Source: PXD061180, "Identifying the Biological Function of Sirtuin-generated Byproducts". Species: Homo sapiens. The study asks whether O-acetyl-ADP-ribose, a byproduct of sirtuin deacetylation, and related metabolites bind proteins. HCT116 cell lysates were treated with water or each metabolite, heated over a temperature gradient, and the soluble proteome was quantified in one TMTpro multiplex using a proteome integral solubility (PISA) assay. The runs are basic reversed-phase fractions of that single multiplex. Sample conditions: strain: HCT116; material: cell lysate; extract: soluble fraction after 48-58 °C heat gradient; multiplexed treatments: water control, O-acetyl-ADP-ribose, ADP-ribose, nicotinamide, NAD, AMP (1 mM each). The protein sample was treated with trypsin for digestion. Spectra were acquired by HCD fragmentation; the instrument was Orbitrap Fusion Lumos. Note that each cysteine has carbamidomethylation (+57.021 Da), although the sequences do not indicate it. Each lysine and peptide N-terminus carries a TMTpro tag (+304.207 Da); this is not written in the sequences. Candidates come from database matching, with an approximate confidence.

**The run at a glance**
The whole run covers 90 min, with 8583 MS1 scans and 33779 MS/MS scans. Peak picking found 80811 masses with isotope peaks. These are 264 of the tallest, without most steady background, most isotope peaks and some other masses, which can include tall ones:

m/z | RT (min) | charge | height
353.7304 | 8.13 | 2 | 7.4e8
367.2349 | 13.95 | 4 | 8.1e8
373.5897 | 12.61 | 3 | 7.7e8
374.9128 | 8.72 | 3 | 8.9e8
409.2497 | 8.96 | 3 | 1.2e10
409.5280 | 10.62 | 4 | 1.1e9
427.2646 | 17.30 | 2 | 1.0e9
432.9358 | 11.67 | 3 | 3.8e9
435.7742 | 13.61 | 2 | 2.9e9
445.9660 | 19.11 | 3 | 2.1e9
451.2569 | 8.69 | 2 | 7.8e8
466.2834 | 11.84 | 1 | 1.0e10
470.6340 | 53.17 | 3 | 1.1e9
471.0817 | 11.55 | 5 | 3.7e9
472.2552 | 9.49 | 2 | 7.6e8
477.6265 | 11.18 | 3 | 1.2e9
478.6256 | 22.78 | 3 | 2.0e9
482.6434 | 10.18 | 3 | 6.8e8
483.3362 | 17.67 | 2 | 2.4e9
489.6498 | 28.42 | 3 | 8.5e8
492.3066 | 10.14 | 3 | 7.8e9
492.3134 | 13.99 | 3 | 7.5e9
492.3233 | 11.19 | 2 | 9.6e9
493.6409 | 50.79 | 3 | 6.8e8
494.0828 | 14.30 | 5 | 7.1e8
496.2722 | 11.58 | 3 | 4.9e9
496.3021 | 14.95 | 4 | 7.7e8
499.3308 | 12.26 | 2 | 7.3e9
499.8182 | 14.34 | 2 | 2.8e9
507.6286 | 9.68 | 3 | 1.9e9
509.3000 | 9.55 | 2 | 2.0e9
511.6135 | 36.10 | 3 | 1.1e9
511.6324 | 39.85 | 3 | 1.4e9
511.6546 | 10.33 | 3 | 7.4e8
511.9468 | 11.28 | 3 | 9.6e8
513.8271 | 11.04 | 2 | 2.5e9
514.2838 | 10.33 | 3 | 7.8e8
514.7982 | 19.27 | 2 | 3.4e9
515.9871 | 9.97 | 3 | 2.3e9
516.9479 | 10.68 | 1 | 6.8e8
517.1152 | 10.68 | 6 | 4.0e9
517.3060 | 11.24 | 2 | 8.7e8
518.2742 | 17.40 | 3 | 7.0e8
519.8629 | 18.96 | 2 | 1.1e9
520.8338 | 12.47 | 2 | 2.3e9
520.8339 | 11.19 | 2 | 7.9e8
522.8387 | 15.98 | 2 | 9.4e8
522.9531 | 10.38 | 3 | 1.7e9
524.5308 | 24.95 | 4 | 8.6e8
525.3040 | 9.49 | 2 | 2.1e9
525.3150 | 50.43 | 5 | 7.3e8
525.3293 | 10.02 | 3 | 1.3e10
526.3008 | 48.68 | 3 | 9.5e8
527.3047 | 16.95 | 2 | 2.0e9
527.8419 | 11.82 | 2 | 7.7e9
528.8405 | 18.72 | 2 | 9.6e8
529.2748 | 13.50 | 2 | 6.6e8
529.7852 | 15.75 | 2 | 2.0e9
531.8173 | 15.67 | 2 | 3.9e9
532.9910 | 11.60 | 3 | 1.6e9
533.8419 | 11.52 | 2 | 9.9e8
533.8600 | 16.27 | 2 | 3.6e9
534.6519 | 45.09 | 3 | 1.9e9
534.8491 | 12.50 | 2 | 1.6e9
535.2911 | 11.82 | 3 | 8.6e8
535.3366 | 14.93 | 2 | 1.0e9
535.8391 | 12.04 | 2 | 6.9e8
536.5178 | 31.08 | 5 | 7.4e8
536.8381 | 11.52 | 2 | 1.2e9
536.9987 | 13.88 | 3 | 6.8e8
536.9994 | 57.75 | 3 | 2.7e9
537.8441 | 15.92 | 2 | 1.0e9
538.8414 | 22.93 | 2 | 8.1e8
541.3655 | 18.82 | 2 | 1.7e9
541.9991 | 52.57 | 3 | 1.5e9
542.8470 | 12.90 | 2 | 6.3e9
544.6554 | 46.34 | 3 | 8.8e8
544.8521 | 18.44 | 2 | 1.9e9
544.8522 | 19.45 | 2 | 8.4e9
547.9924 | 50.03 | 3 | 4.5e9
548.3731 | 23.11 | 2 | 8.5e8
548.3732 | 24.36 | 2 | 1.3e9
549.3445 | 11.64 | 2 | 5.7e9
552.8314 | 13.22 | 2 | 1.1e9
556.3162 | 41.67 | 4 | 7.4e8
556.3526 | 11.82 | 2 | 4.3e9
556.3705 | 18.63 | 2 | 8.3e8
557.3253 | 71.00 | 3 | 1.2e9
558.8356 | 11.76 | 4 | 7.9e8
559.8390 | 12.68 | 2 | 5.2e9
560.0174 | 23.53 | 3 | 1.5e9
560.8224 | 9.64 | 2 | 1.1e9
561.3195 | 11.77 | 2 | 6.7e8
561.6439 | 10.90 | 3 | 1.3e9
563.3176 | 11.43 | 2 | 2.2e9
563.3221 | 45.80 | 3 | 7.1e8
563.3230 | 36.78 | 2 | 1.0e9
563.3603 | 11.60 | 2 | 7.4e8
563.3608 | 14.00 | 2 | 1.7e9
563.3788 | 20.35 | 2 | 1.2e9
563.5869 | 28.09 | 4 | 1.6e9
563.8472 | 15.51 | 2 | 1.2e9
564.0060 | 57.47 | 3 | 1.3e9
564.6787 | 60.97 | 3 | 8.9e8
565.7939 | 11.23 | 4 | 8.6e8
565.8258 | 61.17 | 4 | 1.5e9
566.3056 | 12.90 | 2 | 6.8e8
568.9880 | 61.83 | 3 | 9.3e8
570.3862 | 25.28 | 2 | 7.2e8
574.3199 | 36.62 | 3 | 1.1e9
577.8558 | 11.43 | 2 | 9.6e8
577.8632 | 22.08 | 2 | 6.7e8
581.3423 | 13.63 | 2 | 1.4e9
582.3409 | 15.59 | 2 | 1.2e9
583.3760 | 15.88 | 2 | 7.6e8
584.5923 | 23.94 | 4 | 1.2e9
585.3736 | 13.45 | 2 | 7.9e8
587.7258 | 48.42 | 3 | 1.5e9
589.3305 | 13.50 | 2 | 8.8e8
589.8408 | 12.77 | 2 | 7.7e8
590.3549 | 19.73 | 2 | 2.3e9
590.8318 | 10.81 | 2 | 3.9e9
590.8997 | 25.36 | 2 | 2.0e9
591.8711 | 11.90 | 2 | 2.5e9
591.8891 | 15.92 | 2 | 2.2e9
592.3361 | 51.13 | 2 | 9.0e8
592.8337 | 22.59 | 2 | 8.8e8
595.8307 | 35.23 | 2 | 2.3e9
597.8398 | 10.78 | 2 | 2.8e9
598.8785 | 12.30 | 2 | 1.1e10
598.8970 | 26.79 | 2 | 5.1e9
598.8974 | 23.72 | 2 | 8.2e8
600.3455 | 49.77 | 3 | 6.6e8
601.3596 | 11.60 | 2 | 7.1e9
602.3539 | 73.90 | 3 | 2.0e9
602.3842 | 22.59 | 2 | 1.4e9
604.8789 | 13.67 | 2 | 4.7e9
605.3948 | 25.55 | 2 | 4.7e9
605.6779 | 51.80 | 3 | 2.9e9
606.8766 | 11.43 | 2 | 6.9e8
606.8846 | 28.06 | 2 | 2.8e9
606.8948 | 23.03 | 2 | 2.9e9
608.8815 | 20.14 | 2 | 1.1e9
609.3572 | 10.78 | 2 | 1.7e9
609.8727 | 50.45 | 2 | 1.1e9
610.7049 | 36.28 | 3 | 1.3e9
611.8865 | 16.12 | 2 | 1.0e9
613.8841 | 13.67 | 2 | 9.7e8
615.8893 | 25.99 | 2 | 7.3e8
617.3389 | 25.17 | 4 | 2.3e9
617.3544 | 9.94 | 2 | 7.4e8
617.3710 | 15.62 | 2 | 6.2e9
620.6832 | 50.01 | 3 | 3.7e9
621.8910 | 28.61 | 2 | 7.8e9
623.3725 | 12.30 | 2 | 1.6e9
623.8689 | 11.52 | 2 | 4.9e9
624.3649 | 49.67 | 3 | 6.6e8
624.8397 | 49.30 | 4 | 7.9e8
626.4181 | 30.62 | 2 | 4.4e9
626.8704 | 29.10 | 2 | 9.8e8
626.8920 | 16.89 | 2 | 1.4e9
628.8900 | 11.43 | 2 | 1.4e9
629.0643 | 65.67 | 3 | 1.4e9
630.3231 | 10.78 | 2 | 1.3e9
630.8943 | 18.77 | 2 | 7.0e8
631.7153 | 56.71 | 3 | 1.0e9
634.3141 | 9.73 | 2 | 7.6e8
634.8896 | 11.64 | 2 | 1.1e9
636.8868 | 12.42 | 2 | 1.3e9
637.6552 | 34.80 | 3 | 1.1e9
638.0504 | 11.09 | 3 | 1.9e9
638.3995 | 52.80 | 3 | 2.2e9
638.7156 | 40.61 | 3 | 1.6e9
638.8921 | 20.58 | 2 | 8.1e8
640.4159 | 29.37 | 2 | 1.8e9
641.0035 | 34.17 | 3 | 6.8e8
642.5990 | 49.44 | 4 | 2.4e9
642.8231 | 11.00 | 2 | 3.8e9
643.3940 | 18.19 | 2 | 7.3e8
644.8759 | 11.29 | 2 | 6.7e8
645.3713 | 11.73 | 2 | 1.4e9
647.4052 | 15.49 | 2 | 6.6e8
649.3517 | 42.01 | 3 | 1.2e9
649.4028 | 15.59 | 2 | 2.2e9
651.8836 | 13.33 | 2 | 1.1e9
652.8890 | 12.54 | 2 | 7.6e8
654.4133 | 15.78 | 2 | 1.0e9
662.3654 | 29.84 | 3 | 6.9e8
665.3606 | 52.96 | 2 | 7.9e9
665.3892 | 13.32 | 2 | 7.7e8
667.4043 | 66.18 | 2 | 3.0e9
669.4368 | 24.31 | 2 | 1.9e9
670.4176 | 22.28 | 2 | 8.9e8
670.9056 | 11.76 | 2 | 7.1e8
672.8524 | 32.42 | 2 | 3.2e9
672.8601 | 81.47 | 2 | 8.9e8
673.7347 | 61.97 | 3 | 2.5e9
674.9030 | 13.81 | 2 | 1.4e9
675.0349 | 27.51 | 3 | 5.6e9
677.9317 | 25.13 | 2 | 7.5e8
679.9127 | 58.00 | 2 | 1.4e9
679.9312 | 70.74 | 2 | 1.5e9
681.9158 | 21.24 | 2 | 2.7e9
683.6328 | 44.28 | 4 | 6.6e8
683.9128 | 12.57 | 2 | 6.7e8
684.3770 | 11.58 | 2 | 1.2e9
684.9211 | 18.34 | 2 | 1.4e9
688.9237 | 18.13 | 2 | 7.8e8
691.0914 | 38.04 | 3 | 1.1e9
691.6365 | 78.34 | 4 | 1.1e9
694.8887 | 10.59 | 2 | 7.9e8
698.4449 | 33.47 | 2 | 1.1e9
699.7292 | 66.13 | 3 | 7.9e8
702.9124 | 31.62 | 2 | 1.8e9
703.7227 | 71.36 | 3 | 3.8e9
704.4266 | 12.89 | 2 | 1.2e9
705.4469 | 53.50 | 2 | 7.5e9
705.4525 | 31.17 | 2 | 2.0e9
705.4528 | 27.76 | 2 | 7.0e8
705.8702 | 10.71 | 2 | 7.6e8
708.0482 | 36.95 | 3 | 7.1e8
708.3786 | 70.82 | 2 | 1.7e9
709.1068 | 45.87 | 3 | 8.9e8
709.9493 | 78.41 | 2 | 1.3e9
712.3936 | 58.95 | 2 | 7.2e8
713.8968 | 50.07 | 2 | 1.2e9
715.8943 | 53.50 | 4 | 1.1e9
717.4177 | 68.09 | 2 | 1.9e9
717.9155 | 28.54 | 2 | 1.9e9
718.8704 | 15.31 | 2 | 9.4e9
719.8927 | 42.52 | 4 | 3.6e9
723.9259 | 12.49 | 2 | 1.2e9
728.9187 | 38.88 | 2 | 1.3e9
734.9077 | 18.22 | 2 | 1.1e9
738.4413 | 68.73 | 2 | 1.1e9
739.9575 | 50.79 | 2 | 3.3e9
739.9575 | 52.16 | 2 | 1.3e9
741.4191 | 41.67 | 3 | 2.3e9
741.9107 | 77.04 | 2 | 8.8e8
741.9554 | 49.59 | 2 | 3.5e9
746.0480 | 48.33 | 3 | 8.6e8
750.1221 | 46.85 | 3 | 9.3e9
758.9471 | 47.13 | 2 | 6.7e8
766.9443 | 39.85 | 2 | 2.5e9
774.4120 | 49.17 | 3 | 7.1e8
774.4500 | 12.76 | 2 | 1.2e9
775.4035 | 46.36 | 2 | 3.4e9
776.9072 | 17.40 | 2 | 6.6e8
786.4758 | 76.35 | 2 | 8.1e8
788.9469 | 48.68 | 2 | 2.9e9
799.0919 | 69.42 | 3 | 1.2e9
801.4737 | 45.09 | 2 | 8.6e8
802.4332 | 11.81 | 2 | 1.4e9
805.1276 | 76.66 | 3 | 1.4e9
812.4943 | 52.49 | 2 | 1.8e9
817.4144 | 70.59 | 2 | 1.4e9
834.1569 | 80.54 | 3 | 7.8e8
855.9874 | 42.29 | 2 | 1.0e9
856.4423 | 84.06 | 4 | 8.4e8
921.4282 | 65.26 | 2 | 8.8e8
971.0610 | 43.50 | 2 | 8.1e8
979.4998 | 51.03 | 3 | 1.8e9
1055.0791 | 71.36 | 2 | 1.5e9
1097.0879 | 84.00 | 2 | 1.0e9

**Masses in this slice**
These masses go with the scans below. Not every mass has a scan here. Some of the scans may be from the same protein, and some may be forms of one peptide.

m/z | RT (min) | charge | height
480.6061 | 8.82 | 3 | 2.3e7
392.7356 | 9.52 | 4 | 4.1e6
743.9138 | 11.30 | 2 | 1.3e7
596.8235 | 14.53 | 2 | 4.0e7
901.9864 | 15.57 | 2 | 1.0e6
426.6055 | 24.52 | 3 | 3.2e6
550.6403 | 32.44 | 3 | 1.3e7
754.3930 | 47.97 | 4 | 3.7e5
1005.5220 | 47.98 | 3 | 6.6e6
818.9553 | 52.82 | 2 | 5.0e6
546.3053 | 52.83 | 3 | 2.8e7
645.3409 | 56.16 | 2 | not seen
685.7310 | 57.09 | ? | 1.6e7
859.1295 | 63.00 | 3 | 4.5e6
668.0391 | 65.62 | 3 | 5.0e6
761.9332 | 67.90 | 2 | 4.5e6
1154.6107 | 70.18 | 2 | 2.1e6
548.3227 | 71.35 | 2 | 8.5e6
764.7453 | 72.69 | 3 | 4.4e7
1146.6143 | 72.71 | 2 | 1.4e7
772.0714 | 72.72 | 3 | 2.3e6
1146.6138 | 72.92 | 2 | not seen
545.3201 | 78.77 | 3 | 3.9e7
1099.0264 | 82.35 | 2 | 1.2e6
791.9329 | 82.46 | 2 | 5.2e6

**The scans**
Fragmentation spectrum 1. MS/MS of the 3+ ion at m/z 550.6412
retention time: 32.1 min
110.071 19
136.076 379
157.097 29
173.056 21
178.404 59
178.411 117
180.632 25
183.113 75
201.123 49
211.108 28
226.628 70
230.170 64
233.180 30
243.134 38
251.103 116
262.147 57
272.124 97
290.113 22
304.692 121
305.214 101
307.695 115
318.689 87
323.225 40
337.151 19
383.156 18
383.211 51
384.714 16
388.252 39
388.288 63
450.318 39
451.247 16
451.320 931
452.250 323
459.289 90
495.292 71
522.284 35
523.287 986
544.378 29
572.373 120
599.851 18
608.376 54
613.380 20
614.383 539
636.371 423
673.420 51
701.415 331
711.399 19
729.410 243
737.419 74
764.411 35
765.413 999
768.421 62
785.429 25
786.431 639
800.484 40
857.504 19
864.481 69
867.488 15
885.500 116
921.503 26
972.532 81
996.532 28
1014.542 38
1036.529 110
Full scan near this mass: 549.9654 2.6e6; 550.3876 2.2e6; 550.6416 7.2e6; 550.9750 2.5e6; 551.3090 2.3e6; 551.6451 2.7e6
Labelled peaks:
b(4)	765.41
b(2)	523.29
y(1)	451.32
y(4)	786.43
y(2)	614.38
b(3)	636.37
imm. Y	136.08
b(4)-CH4SO	701.42
b(1)	452.25
y(3)	729.41
b(3)-CH4SO	572.37
y(5)	885.50
y(2)(2+)	307.70
b(7)	1036.53
cleaved tag	305.21
internal-VGD	272.12
b(2)-CH4SO	459.29
b(7)-CH4SO	972.53
a(4)	737.42
a(2)	495.29
b(5)	864.48
y(4)-H2O	768.42
a(3)	608.38
b(5)-CH4SO	800.48
internal-LE	243.13
y(6)	1014.54
internal-VG	157.10
y(6)-H2O	996.53
b(6)	921.50
internal-GD	173.06
b(6)-CH4SO	857.50
y(3)-H2O	711.40
y(4)-H2O(2+)	384.71
y(5)-H2O	867.49
Possible peptides: {"M[Oxidation]ALEVGDYK": "99%"}
From: Cadherin-1 (CDH1, P12830)

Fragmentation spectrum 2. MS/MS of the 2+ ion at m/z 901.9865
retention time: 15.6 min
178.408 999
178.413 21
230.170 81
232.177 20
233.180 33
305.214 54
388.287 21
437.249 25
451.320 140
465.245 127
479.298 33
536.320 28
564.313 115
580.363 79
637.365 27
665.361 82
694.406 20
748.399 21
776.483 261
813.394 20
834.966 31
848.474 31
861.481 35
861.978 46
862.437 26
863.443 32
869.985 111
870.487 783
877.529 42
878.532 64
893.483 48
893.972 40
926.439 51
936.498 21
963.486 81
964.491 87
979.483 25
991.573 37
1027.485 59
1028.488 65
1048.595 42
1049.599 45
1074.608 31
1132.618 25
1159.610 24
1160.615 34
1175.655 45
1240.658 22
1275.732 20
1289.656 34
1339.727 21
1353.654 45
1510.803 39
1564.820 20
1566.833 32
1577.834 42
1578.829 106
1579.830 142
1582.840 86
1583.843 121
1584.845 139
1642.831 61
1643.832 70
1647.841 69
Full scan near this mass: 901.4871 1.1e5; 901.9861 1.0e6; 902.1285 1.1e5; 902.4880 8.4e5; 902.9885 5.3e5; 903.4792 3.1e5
Labelled peaks:
y(4)	776.48
y(1)	451.32
b(1)	465.25
b(2)	564.31
prec-CH4SO(2+)	869.99
b(6)-CH4SO+i	964.49
b(3)	665.36
b(6)-CH4SO	963.49
y(2)	580.36
b(6)+i	1028.49
b(6)	1027.49
cleaved tag	305.21
b(5)	926.44
y(8)-CH4SO	1175.66
y(5)	877.53
y(6)	991.57
b(8)-CH4SO+i	1160.62
y(7)-CH4SO	1074.61
a(2)	536.32
a(3)	637.37
b(5)-CH4SO	862.44
a(1)	437.25
b(8)-CH4SO	1159.61
b(4)-CH4SO	748.40
Possible peptides: {"CVTM[Oxidation]NTPVEK": "99%"}
From: Leucine-rich PPR motif-containing protein, mitochondrial (LRPPRC, P42704)

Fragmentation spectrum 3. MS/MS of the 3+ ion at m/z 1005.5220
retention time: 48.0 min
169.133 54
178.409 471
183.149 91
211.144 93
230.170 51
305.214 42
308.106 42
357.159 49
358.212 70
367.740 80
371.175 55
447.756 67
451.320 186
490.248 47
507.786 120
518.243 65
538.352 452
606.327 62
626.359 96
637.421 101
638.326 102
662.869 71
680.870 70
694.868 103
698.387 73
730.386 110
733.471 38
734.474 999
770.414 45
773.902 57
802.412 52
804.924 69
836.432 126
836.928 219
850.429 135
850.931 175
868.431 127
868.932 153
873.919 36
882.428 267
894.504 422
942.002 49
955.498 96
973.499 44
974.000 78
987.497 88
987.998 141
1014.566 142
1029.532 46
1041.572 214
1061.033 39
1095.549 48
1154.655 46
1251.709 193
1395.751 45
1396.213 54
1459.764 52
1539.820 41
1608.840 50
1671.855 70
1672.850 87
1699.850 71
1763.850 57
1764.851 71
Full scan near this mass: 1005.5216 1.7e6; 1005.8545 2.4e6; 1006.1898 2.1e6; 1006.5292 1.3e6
Labelled peaks:
y(4)	734.47
y(2)	538.35
y(5)	894.50
b(13)(2+)	882.43
y(6)	1041.57
y(8)	1251.71
y(1)	451.32
b(6)	1014.57
b(15)(2+)+i	988.00
b(6)(2+)	507.79
b(10)(2+)	730.39
b(9)(2+)	694.87
b(8)(2+)	638.33
y(3)	637.42
y(8)(2+)	626.36
internal-PL	211.14
internal-PL-CO	183.15
b(15)(2+)	987.50
y(4)(2+)	367.74
b(13)+i	1764.85
b(13)-CH4SO	1699.85
internal-PLF	358.21
y(5)(2+)	447.76
internal-CPLF	518.24
b(11)(2+)	773.90
b(13)	1763.85
internal-CPL	371.18
b(10)	1459.76
b(12)(2+)	802.41
internal-CPV	357.16
y(7)	1154.66
internal-FC	308.11
cleaved tag	305.21
b(12)-CH4SO	1539.82
b(16)(2+)	1061.03
b(13)-NH3(2+)	873.92
Possible peptides: {"QRPVNDM[Oxidation]NIASGCPLFCPVSK": "99%"}
From: TNF receptor-associated factor 2 (TRAF2, Q12933)

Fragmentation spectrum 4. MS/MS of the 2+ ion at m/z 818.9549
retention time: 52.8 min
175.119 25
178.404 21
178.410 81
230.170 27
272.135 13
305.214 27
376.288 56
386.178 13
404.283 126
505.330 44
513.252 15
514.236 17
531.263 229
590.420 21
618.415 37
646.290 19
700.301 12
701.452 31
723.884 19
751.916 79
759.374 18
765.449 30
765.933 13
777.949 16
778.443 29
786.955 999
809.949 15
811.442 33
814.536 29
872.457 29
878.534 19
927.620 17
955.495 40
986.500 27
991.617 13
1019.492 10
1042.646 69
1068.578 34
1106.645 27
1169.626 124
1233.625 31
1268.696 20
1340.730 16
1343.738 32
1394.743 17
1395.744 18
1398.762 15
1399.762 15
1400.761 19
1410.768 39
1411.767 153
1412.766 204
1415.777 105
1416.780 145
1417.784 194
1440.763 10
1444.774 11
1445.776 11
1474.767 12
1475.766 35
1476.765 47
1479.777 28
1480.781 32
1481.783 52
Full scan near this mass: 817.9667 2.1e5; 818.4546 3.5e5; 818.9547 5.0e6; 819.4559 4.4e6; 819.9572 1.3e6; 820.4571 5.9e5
Labelled peaks:
prec-CH4SO(2+)	786.96
y(4)	531.26
b(1)	404.28
y(10)-CH4SO	1169.63
b(7)-CH4SO	1042.65
a(1)	376.29
b(2)	505.33
y(8)-CH4SO	955.50
b(3)	618.42
y(9)-CH4SO	1068.58
b(4)-CH4SO	701.45
y(10)	1233.63
b(4)	765.45
b(5)-CH4SO	814.54
y(7)	872.46
cleaved tag	305.21
b(7)	1106.65
y(1)	175.12
a(3)	590.42
y(5)	646.29
b(5)	878.53
y(6)	759.37
b(6)-CH4SO	927.62
y(4)-NH3	514.24
prec-H2O(2+)	809.95
y(4)-H2O	513.25
b(6)	991.62
y(3)-NH3	386.18
y(2)-NH3	272.14
b(10)-H2O+i	1445.78
b(10)-H2O	1444.77
y(8)	1019.49
Possible peptides: {"VTLM[Oxidation]LLDQNNR": "99%"}
From: TNF receptor-associated factor 2 (TRAF2, Q12933)

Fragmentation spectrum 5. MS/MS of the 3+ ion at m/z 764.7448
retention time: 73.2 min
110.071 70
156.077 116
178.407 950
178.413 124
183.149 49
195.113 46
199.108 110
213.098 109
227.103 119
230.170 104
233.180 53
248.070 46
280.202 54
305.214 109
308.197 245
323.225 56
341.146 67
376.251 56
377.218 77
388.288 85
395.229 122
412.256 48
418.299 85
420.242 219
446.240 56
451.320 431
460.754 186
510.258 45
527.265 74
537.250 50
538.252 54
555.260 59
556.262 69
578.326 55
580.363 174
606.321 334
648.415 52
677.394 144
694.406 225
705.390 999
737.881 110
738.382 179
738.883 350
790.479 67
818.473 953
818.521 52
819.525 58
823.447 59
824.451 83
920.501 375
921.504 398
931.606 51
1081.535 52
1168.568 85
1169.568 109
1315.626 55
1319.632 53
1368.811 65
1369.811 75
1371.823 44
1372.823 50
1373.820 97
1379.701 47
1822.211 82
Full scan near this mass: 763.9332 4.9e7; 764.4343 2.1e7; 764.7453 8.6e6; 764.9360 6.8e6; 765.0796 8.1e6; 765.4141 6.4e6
Labelled peaks:
b(3)	705.39
b(4)	818.47
y(1)	451.32
y(5)+i	921.50
y(5)	920.50
b(2)	606.32
internal-IPP	308.20
y(3)	694.41
b(1)	420.24
y(5)(2+)	460.75
y(10)(2+)+i	738.38
y(2)	580.36
a(3)	677.39
internal-PPIS	395.23
internal-PE	227.10
internal-PE-CO	199.11
y(10)(2+)	737.88
cleaved tag	305.21
a(4)	790.48
internal-PEN	341.15
internal-PPISC	555.26
y(4)	823.45
a(2)	578.33
internal-SC	248.07
internal-PP	195.11
Possible peptides: {"DWVIPPISCPENEK": "99%"}
From: Cadherin-1 (CDH1, P12830)

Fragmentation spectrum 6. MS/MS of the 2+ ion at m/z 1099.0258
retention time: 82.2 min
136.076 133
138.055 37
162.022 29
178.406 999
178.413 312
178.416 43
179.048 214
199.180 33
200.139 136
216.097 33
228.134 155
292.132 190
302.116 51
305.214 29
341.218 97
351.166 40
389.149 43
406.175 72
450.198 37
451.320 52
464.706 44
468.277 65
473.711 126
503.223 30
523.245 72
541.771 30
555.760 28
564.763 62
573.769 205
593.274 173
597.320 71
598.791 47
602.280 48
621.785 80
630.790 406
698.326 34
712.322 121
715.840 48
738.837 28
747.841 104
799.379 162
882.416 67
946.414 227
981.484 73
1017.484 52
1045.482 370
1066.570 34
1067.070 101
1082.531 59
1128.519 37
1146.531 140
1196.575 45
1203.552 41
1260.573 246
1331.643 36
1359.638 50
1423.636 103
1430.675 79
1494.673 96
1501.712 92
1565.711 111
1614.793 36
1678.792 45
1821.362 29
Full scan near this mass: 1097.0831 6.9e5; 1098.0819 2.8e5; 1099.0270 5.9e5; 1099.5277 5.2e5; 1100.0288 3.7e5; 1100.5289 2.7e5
Labelled peaks:
b(6)	1045.48
b(9)	1260.57
b(5)	946.41
y(1)	179.05
y(2)	292.13
b(4)	799.38
b(7)	1146.53
imm. Y	136.08
b(12)	1565.71
b(10)	1423.64
internal-LIN	341.22
b(11)	1494.67
b(12)-CH4SO	1501.71
b(11)-CH4SO	1430.68
b(6)-CH4SO	981.48
y(3)	406.18
b(2)	597.32
b(5)-CH4SO	882.42
b(1)	468.28
b(7)-CH4SO	1082.53
a(6)	1017.48
b(10)-CH4SO	1359.64
b(13)	1678.79
b(9)-CH4SO	1196.58
y(3)-NH3	389.15
b(8)	1203.55
b(7)-H2O	1128.52
b(13)-CH4SO	1614.79
internal-TGG	216.10
cleaved tag	305.21
Possible peptides: {"YESDM[Oxidation]VTGGYAALINLC": "99%"}
From: Leucine-rich PPR motif-containing protein, mitochondrial (LRPPRC, P42704)

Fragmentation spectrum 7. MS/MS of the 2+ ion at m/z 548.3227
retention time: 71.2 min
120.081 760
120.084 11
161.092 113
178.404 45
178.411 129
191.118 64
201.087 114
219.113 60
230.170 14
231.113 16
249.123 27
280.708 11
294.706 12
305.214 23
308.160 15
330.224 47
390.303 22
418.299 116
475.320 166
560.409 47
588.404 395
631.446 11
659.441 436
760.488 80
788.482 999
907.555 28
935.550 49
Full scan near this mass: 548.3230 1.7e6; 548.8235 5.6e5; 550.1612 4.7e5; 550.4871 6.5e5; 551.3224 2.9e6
Labelled peaks:
b(5)	788.48
imm. F	120.08
b(4)	659.44
b(3)	588.40
b(2)	475.32
b(1)	418.30
internal-AE	201.09
y(2)	161.09
a(5)	760.49
internal-FA-CO	191.12
internal-FA	219.11
b(6)	935.55
a(3)	560.41
a(6)	907.56
cleaved tag	305.21
a(1)	390.30
y(3)	308.16
a(4)	631.45
Possible peptides: {"IGIAEFAA": "99%"}
From: Lysophosphatidylcholine acyltransferase 1 (LPCAT1, Q8NF37)

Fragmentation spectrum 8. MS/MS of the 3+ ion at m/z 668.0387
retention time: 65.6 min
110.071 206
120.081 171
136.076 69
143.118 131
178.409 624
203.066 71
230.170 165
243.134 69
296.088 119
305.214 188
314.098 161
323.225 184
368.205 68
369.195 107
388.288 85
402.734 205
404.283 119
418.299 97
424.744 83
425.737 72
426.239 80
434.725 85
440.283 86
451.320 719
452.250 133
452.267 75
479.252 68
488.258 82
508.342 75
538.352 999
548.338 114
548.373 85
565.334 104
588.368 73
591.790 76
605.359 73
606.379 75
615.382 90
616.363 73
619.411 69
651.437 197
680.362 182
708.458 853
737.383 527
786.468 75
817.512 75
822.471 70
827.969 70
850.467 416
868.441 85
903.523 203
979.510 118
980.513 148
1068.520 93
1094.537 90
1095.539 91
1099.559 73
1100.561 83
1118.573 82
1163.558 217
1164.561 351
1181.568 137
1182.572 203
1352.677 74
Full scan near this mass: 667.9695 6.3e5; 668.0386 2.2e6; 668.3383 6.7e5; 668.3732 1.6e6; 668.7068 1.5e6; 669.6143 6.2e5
Labelled peaks:
y(2)	538.35
y(4)	708.46
y(1)	451.32
b(4)	737.38
b(5)	850.47
b(8)-H2O	1163.56
y(3)	651.44
cleaved tag	305.21
b(3)	680.36
b(8)	1181.57
b(1)	452.25
b(6)	979.51
b(2)	565.33
b(7)+i	1095.54
b(7)	1094.54
b(5)-CH4SO	786.47
b(3)-CH4SO	616.36
internal-DS	203.07
a(5)	822.47
internal-LE	243.13
Possible peptides: {"M[Oxidation]LN[Deamidated]GLEDSIGLSK": "99%"}
From: Leucine-rich PPR motif-containing protein, mitochondrial (LRPPRC, P42704)

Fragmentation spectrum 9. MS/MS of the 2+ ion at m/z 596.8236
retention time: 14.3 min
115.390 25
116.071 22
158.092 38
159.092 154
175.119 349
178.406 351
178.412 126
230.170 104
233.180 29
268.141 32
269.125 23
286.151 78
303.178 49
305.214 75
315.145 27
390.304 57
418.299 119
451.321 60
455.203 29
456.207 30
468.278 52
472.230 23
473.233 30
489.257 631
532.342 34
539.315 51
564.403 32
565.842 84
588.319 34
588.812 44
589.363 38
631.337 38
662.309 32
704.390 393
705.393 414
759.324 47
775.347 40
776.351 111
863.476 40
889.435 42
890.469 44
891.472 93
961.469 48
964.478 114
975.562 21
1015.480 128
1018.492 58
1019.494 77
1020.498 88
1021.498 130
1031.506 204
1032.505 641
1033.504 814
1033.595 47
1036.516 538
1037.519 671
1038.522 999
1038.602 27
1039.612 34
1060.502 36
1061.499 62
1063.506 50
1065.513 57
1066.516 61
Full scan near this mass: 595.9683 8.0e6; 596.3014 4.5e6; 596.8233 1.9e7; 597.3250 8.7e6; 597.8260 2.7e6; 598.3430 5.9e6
Labelled peaks:
y(3)	489.26
b(4)	704.39
y(1)	175.12
imm. W	159.09
b(1)	418.30
y(2)-NH3	286.15
cleaved tag	305.21
a(1)	390.30
y(2)	303.18
b(5)	890.47
y(6)	775.35
y(1)-NH3	158.09
b(3)	589.36
b(2)	532.34
y(3)-NH3	472.23
Possible peptides: {"INGDWQR": "99%"}
From: Leucine-rich PPR motif-containing protein, mitochondrial (LRPPRC, P42704)

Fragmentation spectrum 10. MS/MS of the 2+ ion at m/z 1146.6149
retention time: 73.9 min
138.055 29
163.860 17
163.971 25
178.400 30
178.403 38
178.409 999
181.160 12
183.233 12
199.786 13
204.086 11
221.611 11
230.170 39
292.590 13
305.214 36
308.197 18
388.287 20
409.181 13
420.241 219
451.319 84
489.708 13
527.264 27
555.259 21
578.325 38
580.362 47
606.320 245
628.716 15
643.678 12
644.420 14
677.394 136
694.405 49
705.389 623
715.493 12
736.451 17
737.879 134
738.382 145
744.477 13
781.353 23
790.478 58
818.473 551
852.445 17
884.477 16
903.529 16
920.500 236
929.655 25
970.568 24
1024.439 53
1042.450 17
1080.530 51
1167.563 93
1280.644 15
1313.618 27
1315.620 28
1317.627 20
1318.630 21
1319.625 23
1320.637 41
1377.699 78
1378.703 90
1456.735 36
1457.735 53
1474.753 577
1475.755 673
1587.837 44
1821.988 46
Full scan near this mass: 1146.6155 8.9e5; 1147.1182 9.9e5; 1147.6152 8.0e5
The same neutral mass as scan 5, at another charge. Shared peaks include scan 5's b(2), b(3), b(4), y(1), y(2), y(3), y(5) and y(10)(2+).
Labelled peaks:
y(10)+i	1475.76
b(3)	705.39
y(10)	1474.75
b(4)	818.47
b(2)	606.32
y(5)	920.50
b(1)	420.24
y(10)(2+)+i	738.38
a(3)	677.39
y(10)(2+)	737.88
y(7)	1167.56
y(9)+i	1378.70
y(1)	451.32
y(9)	1377.70
a(4)	790.48
y(10)-NH3	1457.74
y(6)	1080.53
y(3)	694.41
y(2)	580.36
y(11)	1587.84
a(2)	578.33
cleaved tag	305.21
y(10)-H2O	1456.74
internal-PPISC	555.26
internal-IPP	308.20
y(8)	1280.64
Possible peptides: {"DWVIPPISCPENEK": "99%"}
From: Cadherin-1 (CDH1, P12830)

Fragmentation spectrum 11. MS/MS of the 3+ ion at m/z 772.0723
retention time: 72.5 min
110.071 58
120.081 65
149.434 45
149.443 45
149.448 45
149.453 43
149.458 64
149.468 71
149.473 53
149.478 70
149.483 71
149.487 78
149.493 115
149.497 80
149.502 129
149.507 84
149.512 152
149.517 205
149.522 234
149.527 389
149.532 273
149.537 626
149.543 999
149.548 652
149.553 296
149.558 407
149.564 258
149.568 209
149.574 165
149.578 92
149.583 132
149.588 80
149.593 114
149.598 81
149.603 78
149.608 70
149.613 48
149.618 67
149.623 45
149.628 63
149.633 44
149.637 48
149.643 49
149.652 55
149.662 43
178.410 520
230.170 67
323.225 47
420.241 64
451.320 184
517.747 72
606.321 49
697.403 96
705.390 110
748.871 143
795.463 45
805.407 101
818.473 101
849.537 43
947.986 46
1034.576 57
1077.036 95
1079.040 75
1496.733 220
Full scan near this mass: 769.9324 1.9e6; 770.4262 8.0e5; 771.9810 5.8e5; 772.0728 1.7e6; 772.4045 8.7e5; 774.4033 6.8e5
Labelled peaks:
y(10)	1496.73
y(1)	451.32
y(10)(2+)	748.87
b(3)	705.39
b(4)	818.47
y(11)(2+)	805.41
b(1)	420.24
b(2)	606.32
y(13)(2+)	947.99
Possible peptides: {"DWVIPPISCPENEK + a sodium ion in place of a proton (+21.982 Da) (site open)": "30%", "none of these": "70%"}
From: Cadherin-1 (CDH1, P12830), if the peptide is right

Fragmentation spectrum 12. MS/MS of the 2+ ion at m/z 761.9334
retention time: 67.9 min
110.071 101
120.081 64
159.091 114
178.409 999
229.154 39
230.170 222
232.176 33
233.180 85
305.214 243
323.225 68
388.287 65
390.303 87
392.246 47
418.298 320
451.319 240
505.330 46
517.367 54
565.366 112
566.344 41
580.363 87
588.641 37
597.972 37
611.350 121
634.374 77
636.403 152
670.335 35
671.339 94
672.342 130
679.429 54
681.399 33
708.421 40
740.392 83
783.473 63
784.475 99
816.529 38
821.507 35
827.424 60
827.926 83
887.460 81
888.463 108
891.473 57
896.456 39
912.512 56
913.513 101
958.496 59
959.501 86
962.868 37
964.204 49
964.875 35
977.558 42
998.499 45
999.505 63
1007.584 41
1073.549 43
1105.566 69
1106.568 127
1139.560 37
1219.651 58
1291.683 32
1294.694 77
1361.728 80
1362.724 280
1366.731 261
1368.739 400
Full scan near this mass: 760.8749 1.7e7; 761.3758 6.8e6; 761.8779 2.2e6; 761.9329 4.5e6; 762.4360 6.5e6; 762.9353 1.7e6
Labelled peaks:
b(1)	418.30
cleaved tag	305.21
y(1)	451.32
b(3)	636.40
y(2)	611.35
b(2)	565.37
a(1)	390.30
y(3)	740.39
y(4)	887.46
y(6)	1105.57
imm. F	120.08
b(4)	783.47
y(5)	958.50
b(5)	912.51
Possible peptides: {"LFAFECK": "99%"}
From: AT-rich interactive domain-containing protein 1B (ARID1B, Q8NFD5)

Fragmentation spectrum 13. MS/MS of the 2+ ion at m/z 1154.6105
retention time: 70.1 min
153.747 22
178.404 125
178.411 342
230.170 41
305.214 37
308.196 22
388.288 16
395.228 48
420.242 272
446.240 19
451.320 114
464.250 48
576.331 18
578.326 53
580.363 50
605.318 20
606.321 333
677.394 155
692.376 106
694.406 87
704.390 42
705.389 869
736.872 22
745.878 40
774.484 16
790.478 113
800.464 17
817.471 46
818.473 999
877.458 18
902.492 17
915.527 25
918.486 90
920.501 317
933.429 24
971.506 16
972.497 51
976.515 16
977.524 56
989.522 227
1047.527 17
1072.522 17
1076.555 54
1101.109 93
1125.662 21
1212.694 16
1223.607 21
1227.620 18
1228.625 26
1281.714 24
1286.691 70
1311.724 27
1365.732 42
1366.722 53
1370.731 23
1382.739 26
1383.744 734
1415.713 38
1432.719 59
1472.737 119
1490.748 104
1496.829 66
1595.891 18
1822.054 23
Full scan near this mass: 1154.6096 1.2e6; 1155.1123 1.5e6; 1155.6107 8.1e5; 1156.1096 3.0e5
Labelled peaks:
b(4)	818.47
b(3)	705.39
b(2)	606.32
y(5)	920.50
b(1)	420.24
a(3)	677.39
y(10)-H2O	1472.74
y(1)	451.32
a(4)	790.48
y(10)	1490.75
y(3)	694.41
a(2)	578.33
y(2)	580.36
y(10)(2+)	745.88
cleaved tag	305.21
b(5)	915.53
y(10)-H2O(2+)	736.87
y(5)-H2O	902.49
b(4)-H2O	800.46
Possible peptides: {"DWVIPP[Oxidation]ISCPENEK": "35%", "DWVIPPISCP[Oxidation]ENEK": "20%", "none of these": "45%"}
From: Cadherin-1 (CDH1, P12830), if the peptide is right

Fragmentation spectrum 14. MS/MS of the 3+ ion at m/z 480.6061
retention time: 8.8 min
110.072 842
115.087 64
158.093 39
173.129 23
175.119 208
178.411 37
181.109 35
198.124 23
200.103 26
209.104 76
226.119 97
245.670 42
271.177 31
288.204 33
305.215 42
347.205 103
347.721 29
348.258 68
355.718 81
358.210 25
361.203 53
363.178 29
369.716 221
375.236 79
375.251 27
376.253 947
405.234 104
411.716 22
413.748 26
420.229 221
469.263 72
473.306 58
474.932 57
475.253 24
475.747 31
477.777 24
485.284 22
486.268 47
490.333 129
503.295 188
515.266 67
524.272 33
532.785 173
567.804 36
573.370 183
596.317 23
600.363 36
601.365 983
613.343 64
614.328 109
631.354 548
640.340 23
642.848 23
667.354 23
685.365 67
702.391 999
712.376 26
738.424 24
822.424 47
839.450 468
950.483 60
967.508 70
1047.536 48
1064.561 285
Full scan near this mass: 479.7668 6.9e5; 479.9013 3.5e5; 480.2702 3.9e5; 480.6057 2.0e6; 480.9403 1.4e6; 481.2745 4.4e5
Labelled peaks:
y(6)	702.39
b(3)	601.37
b(1)	376.25
imm. H	110.07
y(5)	631.35
y(7)	839.45
y(9)	1064.56
y(7)(2+)	420.23
b(4)(2+)	369.72
y(1)	175.12
y(4)	503.30
a(3)	573.37
y(9)(2+)	532.79
y(5)-NH3	614.33
b(5)(2+)	405.23
internal-PQ	226.12
y(3)	375.24
internal-HA	209.10
b(6)(2+)	469.26
y(8)	967.51
a(1)	348.26
y(6)-NH3	685.37
y(5)-H2O	613.34
y(8)-NH3	950.48
b(2)	473.31
prec-NH3(3+)	474.93
b(4)-NH3(2+)	361.20
y(9)-NH3	1047.54
y(7)-NH3	822.42
y(4)-NH3	486.27
cleaved tag	305.22
y(1)-NH3	158.09
b(8)-H2O(2+)	567.80
internal-HA-CO	181.11
y(2)	288.20
y(9)-NH3(2+)	524.27
y(8)-NH3(2+)	475.75
y(2)-NH3	271.18
internal-PQH	363.18
internal-AQ	200.10
y(3)-NH3	358.21
b(4)	738.42
y(8)-H2O(2+)	475.25
internal-PQ-CO	198.12
y(4)-H2O	485.28
y(7)-NH3(2+)	411.72
Possible peptides: {"APQHAQQSIR": "99%"}
From: Cyclin-A2 (CCNA2, P20248)

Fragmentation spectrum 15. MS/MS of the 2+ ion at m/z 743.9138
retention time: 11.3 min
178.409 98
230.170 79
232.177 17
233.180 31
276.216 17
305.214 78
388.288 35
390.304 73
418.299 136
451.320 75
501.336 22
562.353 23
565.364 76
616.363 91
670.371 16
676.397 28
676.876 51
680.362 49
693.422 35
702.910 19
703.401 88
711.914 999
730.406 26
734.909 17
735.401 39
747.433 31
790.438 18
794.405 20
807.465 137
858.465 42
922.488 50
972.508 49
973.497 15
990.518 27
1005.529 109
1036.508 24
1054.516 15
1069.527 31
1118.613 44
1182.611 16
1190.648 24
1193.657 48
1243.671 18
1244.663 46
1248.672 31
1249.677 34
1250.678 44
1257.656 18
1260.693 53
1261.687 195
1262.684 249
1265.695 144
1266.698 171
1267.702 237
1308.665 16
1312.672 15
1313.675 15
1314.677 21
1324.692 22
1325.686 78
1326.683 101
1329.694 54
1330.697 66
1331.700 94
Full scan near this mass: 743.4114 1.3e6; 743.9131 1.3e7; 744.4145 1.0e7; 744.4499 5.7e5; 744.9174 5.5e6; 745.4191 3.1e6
Labelled peaks:
prec-CH4SO(2+)	711.91
y(4)	807.47
b(1)	418.30
y(6)-CH4SO	1005.53
b(3)-CH4SO	616.36
cleaved tag	305.21
y(2)	565.36
y(1)	451.32
a(1)	390.30
y(5)	922.49
b(6)-CH4SO	972.51
b(3)	680.36
b(5)-CH4SO	858.47
prec-NH3(2+)	735.40
y(3)	693.42
y(6)	1069.53
y(3)-NH3	676.40
b(4)-CH4SO	730.41
b(6)	1036.51
b(2)-CH4SO	501.34
b(4)	794.41
y(4)-NH3	790.44
prec-H2O(2+)	734.91
Possible peptides: {"LM[Oxidation]DNQNK": "99%"}
From: Cadherin-1 (CDH1, P12830)

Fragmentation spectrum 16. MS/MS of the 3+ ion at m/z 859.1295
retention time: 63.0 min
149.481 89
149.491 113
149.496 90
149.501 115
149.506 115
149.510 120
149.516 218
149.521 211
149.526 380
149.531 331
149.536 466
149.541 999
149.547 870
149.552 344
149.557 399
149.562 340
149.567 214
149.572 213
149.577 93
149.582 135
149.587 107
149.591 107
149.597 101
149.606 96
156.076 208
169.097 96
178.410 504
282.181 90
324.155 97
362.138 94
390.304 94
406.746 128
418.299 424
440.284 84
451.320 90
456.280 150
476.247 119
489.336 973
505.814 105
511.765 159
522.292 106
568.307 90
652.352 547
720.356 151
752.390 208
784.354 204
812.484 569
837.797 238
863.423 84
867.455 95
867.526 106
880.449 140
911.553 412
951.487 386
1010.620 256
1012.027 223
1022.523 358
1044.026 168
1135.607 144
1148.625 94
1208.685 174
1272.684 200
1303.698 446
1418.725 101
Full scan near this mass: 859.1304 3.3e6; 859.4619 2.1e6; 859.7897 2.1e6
Labelled peaks: no ion series assigned
Possible peptides: no reliable match

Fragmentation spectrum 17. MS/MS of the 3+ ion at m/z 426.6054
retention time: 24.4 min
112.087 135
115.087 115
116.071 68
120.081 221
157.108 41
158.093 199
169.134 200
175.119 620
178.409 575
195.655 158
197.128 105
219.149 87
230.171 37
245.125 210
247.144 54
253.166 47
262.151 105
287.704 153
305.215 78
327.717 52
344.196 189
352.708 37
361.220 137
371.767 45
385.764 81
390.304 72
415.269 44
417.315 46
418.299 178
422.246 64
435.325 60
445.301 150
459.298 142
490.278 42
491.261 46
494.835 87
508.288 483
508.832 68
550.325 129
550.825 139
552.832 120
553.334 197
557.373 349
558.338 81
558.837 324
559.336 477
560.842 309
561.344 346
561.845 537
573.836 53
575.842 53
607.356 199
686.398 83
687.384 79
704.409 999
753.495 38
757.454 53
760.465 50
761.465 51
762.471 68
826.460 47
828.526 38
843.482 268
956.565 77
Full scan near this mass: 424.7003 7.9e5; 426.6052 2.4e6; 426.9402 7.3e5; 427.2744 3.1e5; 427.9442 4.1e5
Labelled peaks:
y(6)	704.41
y(1)	175.12
y(4)	508.29
b(2)-NH3	557.37
y(7)-NH3	843.48
imm. F	120.08
y(2)-NH3	245.13
internal-PV-CO	169.13
y(1)-NH3	158.09
y(5)	607.36
y(3)-NH3	344.20
b(1)	418.30
b(2)(2+)	287.70
b(5)(2+)	459.30
y(3)	361.22
imm. R-NH3	112.09
internal-PV	197.13
y(2)	262.15
internal-VF-CO	219.15
y(6)-H2O	686.40
b(4)(2+)	385.76
y(6)-NH3	687.38
cleaved tag	305.22
a(1)	390.30
b(6)(2+)	508.83
y(7)-NH3(2+)	422.25
internal-VF	247.14
b(3)-NH3(2+)	327.72
y(4)-NH3	491.26
y(4)-H2O	490.28
y(1)-H2O	157.11
b(4)-NH3	753.50
y(6)(2+)	352.71
Possible peptides: {"IRPVFVSR": "99%"}
From: Lysophosphatidylcholine acyltransferase 1 (LPCAT1, Q8NF37)

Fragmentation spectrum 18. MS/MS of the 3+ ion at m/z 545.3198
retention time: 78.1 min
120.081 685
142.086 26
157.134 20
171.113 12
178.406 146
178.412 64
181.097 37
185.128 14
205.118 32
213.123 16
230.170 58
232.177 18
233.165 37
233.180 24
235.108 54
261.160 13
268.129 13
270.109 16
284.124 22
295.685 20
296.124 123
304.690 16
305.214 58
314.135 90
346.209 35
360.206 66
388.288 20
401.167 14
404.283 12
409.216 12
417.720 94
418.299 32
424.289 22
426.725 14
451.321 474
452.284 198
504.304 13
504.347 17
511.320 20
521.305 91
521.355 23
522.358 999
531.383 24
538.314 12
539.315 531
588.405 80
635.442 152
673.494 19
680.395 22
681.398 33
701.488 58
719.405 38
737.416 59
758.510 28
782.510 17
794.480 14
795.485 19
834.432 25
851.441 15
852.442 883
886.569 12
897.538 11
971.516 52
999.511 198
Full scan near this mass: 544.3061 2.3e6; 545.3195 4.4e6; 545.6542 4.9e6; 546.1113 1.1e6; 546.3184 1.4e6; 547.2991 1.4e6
Labelled peaks:
y(2)	522.36
b(5)	852.44
imm. F	120.08
b(2)	539.32
y(1)	451.32
b(6)	999.51
b(1)	452.28
y(3)	635.44
internal-PTD-H2O	296.12
b(2)-H2O	521.31
internal-PTD	314.14
b(4)	737.42
cleaved tag	305.21
a(6)	971.52
b(4)-H2O	719.41
internal-FL-CO	233.17
b(5)-H2O	834.43
a(1)	424.29
internal-LA-CO	157.13
a(2)	511.32
y(4)	782.51
y(2)-H2O	504.35
internal-LA	185.13
internal-SPTD	401.17
internal-FL	261.16
y(5)	897.54
Possible peptides: {"FSPTDFLAK": "99%"}
From: Leucine-rich PPR motif-containing protein, mitochondrial (LRPPRC, P42704)

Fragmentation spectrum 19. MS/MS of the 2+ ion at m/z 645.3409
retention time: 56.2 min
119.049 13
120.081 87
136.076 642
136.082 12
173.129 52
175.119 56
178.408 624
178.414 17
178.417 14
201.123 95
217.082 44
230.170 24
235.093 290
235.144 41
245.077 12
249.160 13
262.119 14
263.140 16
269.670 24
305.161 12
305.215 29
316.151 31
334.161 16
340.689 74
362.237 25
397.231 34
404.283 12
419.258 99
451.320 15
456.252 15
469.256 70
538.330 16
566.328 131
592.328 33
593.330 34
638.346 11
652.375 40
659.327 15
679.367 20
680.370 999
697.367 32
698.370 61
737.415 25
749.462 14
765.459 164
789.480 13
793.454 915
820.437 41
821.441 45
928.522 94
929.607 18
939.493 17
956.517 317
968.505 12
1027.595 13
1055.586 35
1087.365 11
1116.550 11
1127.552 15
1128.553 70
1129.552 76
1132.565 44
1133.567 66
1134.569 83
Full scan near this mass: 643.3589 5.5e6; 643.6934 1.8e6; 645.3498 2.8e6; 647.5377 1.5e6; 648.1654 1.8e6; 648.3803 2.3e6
Labelled peaks:
b(4)	680.37
b(5)	793.45
imm. Y	136.08
b(6)	956.52
y(2)	235.09
a(5)	765.46
b(3)	566.33
b(2)	419.26
internal-VT	201.12
a(6)	928.52
imm. F	120.08
internal-VT-CO	173.13
y(2)-H2O	217.08
internal-YV-CO	235.14
a(4)	652.38
b(7)	1055.59
y(3)-H2O	316.15
cleaved tag	305.22
b(1)	362.24
b(6)-NH3	939.49
internal-YV	263.14
a(3)	538.33
y(3)	334.16
internal-FN	262.12
a(7)	1027.60
Possible peptides: {"GGFNLYVTD": "99%"}
From: Protein PAXX (PAXX, Q9BUH6)

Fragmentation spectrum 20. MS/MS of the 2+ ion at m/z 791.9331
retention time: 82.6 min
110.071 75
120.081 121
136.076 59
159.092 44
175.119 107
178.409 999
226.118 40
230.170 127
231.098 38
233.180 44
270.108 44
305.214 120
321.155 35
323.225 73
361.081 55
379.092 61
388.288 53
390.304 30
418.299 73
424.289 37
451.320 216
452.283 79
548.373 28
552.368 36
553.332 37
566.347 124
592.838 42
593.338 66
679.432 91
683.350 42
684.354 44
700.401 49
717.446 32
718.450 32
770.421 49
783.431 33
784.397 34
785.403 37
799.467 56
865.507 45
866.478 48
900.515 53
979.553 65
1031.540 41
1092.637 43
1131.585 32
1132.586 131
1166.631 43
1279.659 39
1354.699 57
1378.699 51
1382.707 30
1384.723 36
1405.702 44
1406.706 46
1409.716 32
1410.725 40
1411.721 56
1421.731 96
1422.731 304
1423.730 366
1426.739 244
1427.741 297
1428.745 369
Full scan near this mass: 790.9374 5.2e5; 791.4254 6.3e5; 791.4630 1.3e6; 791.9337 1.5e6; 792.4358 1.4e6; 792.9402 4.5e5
Labelled peaks:
imm. F	120.08
cleaved tag	305.21
y(1)	175.12
b(1)	452.28
b(6)-H2O	979.55
imm. Y	136.08
b(4)	799.47
b(5)	900.52
b(3)	700.40
y(5)	683.35
a(1)	424.29
b(2)	553.33
y(2)-NH3	321.16
y(6)	784.40
y(9)	1131.59
Possible peptides: {"FTFVTPTFYR": "90%"}
From: Plexin-A1 (PLXNA1, Q9UIW2)

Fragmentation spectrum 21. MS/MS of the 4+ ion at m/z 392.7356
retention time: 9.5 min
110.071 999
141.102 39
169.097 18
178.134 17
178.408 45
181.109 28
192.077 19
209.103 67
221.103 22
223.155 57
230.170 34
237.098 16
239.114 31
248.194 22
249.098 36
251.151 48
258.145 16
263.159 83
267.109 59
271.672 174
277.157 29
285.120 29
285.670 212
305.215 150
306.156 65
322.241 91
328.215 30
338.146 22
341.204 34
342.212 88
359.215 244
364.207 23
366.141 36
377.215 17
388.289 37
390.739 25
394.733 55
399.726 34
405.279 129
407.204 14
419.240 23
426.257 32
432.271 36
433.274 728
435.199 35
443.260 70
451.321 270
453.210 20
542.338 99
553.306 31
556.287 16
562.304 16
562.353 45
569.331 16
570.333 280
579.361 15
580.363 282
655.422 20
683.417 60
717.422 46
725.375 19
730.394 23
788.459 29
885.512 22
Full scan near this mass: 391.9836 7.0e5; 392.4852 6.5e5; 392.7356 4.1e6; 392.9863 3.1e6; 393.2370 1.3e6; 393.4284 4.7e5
Labelled peaks:
imm. H	110.07
b(1)	433.27
y(2)	580.36
b(2)	570.33
y(1)	451.32
y(3)(2+)	359.22
b(2)(2+)	285.67
cleaved tag	305.22
a(1)	405.28
a(2)	542.34
b(3)(2+)	342.21
y(5)(2+)	443.26
internal-AH	209.10
internal-PAH	306.16
b(3)	683.42
internal-HE	267.11
internal-HL-CO	223.16
y(4)(2+)	394.73
internal-HL	251.15
y(3)	717.42
y(2)-H2O	562.35
internal-PA-CO	141.10
internal-HE-H2O	249.10
internal-PAHE	435.20
b(5)(2+)	426.26
b(2)-NH3	553.31
internal-HE-CO	239.11
y(4)	788.46
b(2)-NH3(2+)	277.16
internal-AH-CO	181.11
b(4)(2+)	390.74
internal-HLPA	419.24
internal-AHE	338.15
y(5)	885.51
a(3)	655.42
internal-PA	169.10
Possible peptides: {"QHLPAHEK": "99%"}
From: Circadian locomoter output cycles protein kaput (CLOCK, O15516)

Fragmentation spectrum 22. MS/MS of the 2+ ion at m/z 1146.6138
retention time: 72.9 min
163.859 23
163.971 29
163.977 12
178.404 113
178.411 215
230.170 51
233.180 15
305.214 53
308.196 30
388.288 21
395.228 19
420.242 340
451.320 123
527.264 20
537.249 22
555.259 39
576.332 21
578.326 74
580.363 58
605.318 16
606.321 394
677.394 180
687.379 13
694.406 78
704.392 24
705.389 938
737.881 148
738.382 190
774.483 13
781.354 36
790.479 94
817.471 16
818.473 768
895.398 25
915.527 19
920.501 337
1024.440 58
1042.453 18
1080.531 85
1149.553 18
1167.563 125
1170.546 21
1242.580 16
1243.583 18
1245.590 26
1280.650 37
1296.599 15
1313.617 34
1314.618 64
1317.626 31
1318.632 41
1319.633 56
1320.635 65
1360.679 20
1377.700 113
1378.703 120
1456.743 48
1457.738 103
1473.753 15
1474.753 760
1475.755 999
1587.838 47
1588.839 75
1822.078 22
The same neutral mass as scan 5, in a different charge state and at about the same time. The peaks in common include scan 5's b(2), b(3), b(4), y(1), y(2), y(3), y(5) and y(10)(2+).
Labelled peaks:
y(10)+i	1475.76
b(3)	705.39
b(4)	818.47
y(10)	1474.75
b(2)	606.32
b(1)	420.24
y(5)	920.50
y(10)(2+)+i	738.38
a(3)	677.39
y(10)(2+)	737.88
y(7)	1167.56
y(1)	451.32
y(9)+i	1378.70
y(9)	1377.70
y(10)-NH3	1457.74
a(4)	790.48
y(6)	1080.53
y(3)	694.41
y(11)+i	1588.84
a(2)	578.33
y(2)	580.36
cleaved tag	305.21
y(10)-H2O	1456.74
y(11)	1587.84
internal-PPISC	555.26
y(8)	1280.65
internal-IPP	308.20
y(9)-NH3	1360.68
internal-PPIS	395.23
b(5)	915.53
y(7)-H2O	1149.55
b(3)-H2O	687.38
Possible peptides: {"DWVIPPISCPENEK": "99%"}
From: Cadherin-1 (CDH1, P12830)

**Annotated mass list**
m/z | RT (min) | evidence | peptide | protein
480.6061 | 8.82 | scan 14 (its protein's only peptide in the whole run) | APQHAQQSIR | CCNA2 (rests on one peptide)
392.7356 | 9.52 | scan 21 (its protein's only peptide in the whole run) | QHLPAHEK | CLOCK (rests on one peptide)
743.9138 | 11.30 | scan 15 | LM[Oxidation]DNQNK | CDH1
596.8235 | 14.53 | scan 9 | INGDWQR | LRPPRC
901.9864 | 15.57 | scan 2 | CVTM[Oxidation]NTPVEK | LRPPRC
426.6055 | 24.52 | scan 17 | IRPVFVSR | LPCAT1
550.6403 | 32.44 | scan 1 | M[Oxidation]ALEVGDYK | CDH1
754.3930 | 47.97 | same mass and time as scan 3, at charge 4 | QRPVNDM[Oxidation]NIASGCPLFCPVSK | TRAF2
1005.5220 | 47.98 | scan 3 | QRPVNDM[Oxidation]NIASGCPLFCPVSK | TRAF2
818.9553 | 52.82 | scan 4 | VTLM[Oxidation]LLDQNNR | TRAF2
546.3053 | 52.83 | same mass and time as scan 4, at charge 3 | VTLM[Oxidation]LLDQNNR | TRAF2
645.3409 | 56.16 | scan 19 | GGFNLYVTD | PAXX
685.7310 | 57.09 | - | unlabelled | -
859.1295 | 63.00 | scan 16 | unlabelled | -
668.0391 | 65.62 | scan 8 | M[Oxidation]LN[Deamidated]GLEDSIGLSK | LRPPRC
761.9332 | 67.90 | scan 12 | LFAFECK | ARID1B
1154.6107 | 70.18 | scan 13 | DWVIPP[Oxidation]ISCPENEK (only a guess) | CDH1, if the peptide is right
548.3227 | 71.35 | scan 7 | IGIAEFAA | LPCAT1
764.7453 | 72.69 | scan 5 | DWVIPPISCPENEK | CDH1
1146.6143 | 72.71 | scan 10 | DWVIPPISCPENEK | CDH1
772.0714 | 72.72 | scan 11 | DWVIPPISCPENEK with a sodium ion in place of a proton (+21.982 Da) (unlocalised) (only a guess) | CDH1, if the peptide is right
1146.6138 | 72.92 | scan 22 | DWVIPPISCPENEK | CDH1
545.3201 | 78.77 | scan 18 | FSPTDFLAK | LRPPRC
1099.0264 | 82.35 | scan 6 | YESDM[Oxidation]VTGGYAALINLC | LRPPRC
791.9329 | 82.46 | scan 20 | FTFVTPTFYR | PLXNA1

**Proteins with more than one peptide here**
- Scans 1, 5, 10, 15 and 22: 3 peptides of Cadherin-1 (CDH1, P12830). These scans cover residues 155-168, 656-664 and 669-675 of its 882 residues. Scans 11 and 13 may belong here too.
- Scans 2, 6, 8, 9 and 18: 5 peptides of Leucine-rich PPR motif-containing protein, mitochondrial (LRPPRC, P42704). These scans cover residues 179-187, 380-389, 705-721, 967-973 and 1164-1176 of its 1394 residues.
- Scans 3 and 4: 2 peptides of TNF receptor-associated factor 2 (TRAF2, Q12933). These scans cover residues 430-440 and 457-477 of its 501 residues.
- Scans 7 and 17: 2 peptides of Lysophosphatidylcholine acyltransferase 1 (LPCAT1, Q8NF37). These scans cover residues 170-177 and 367-374 of its 534 residues.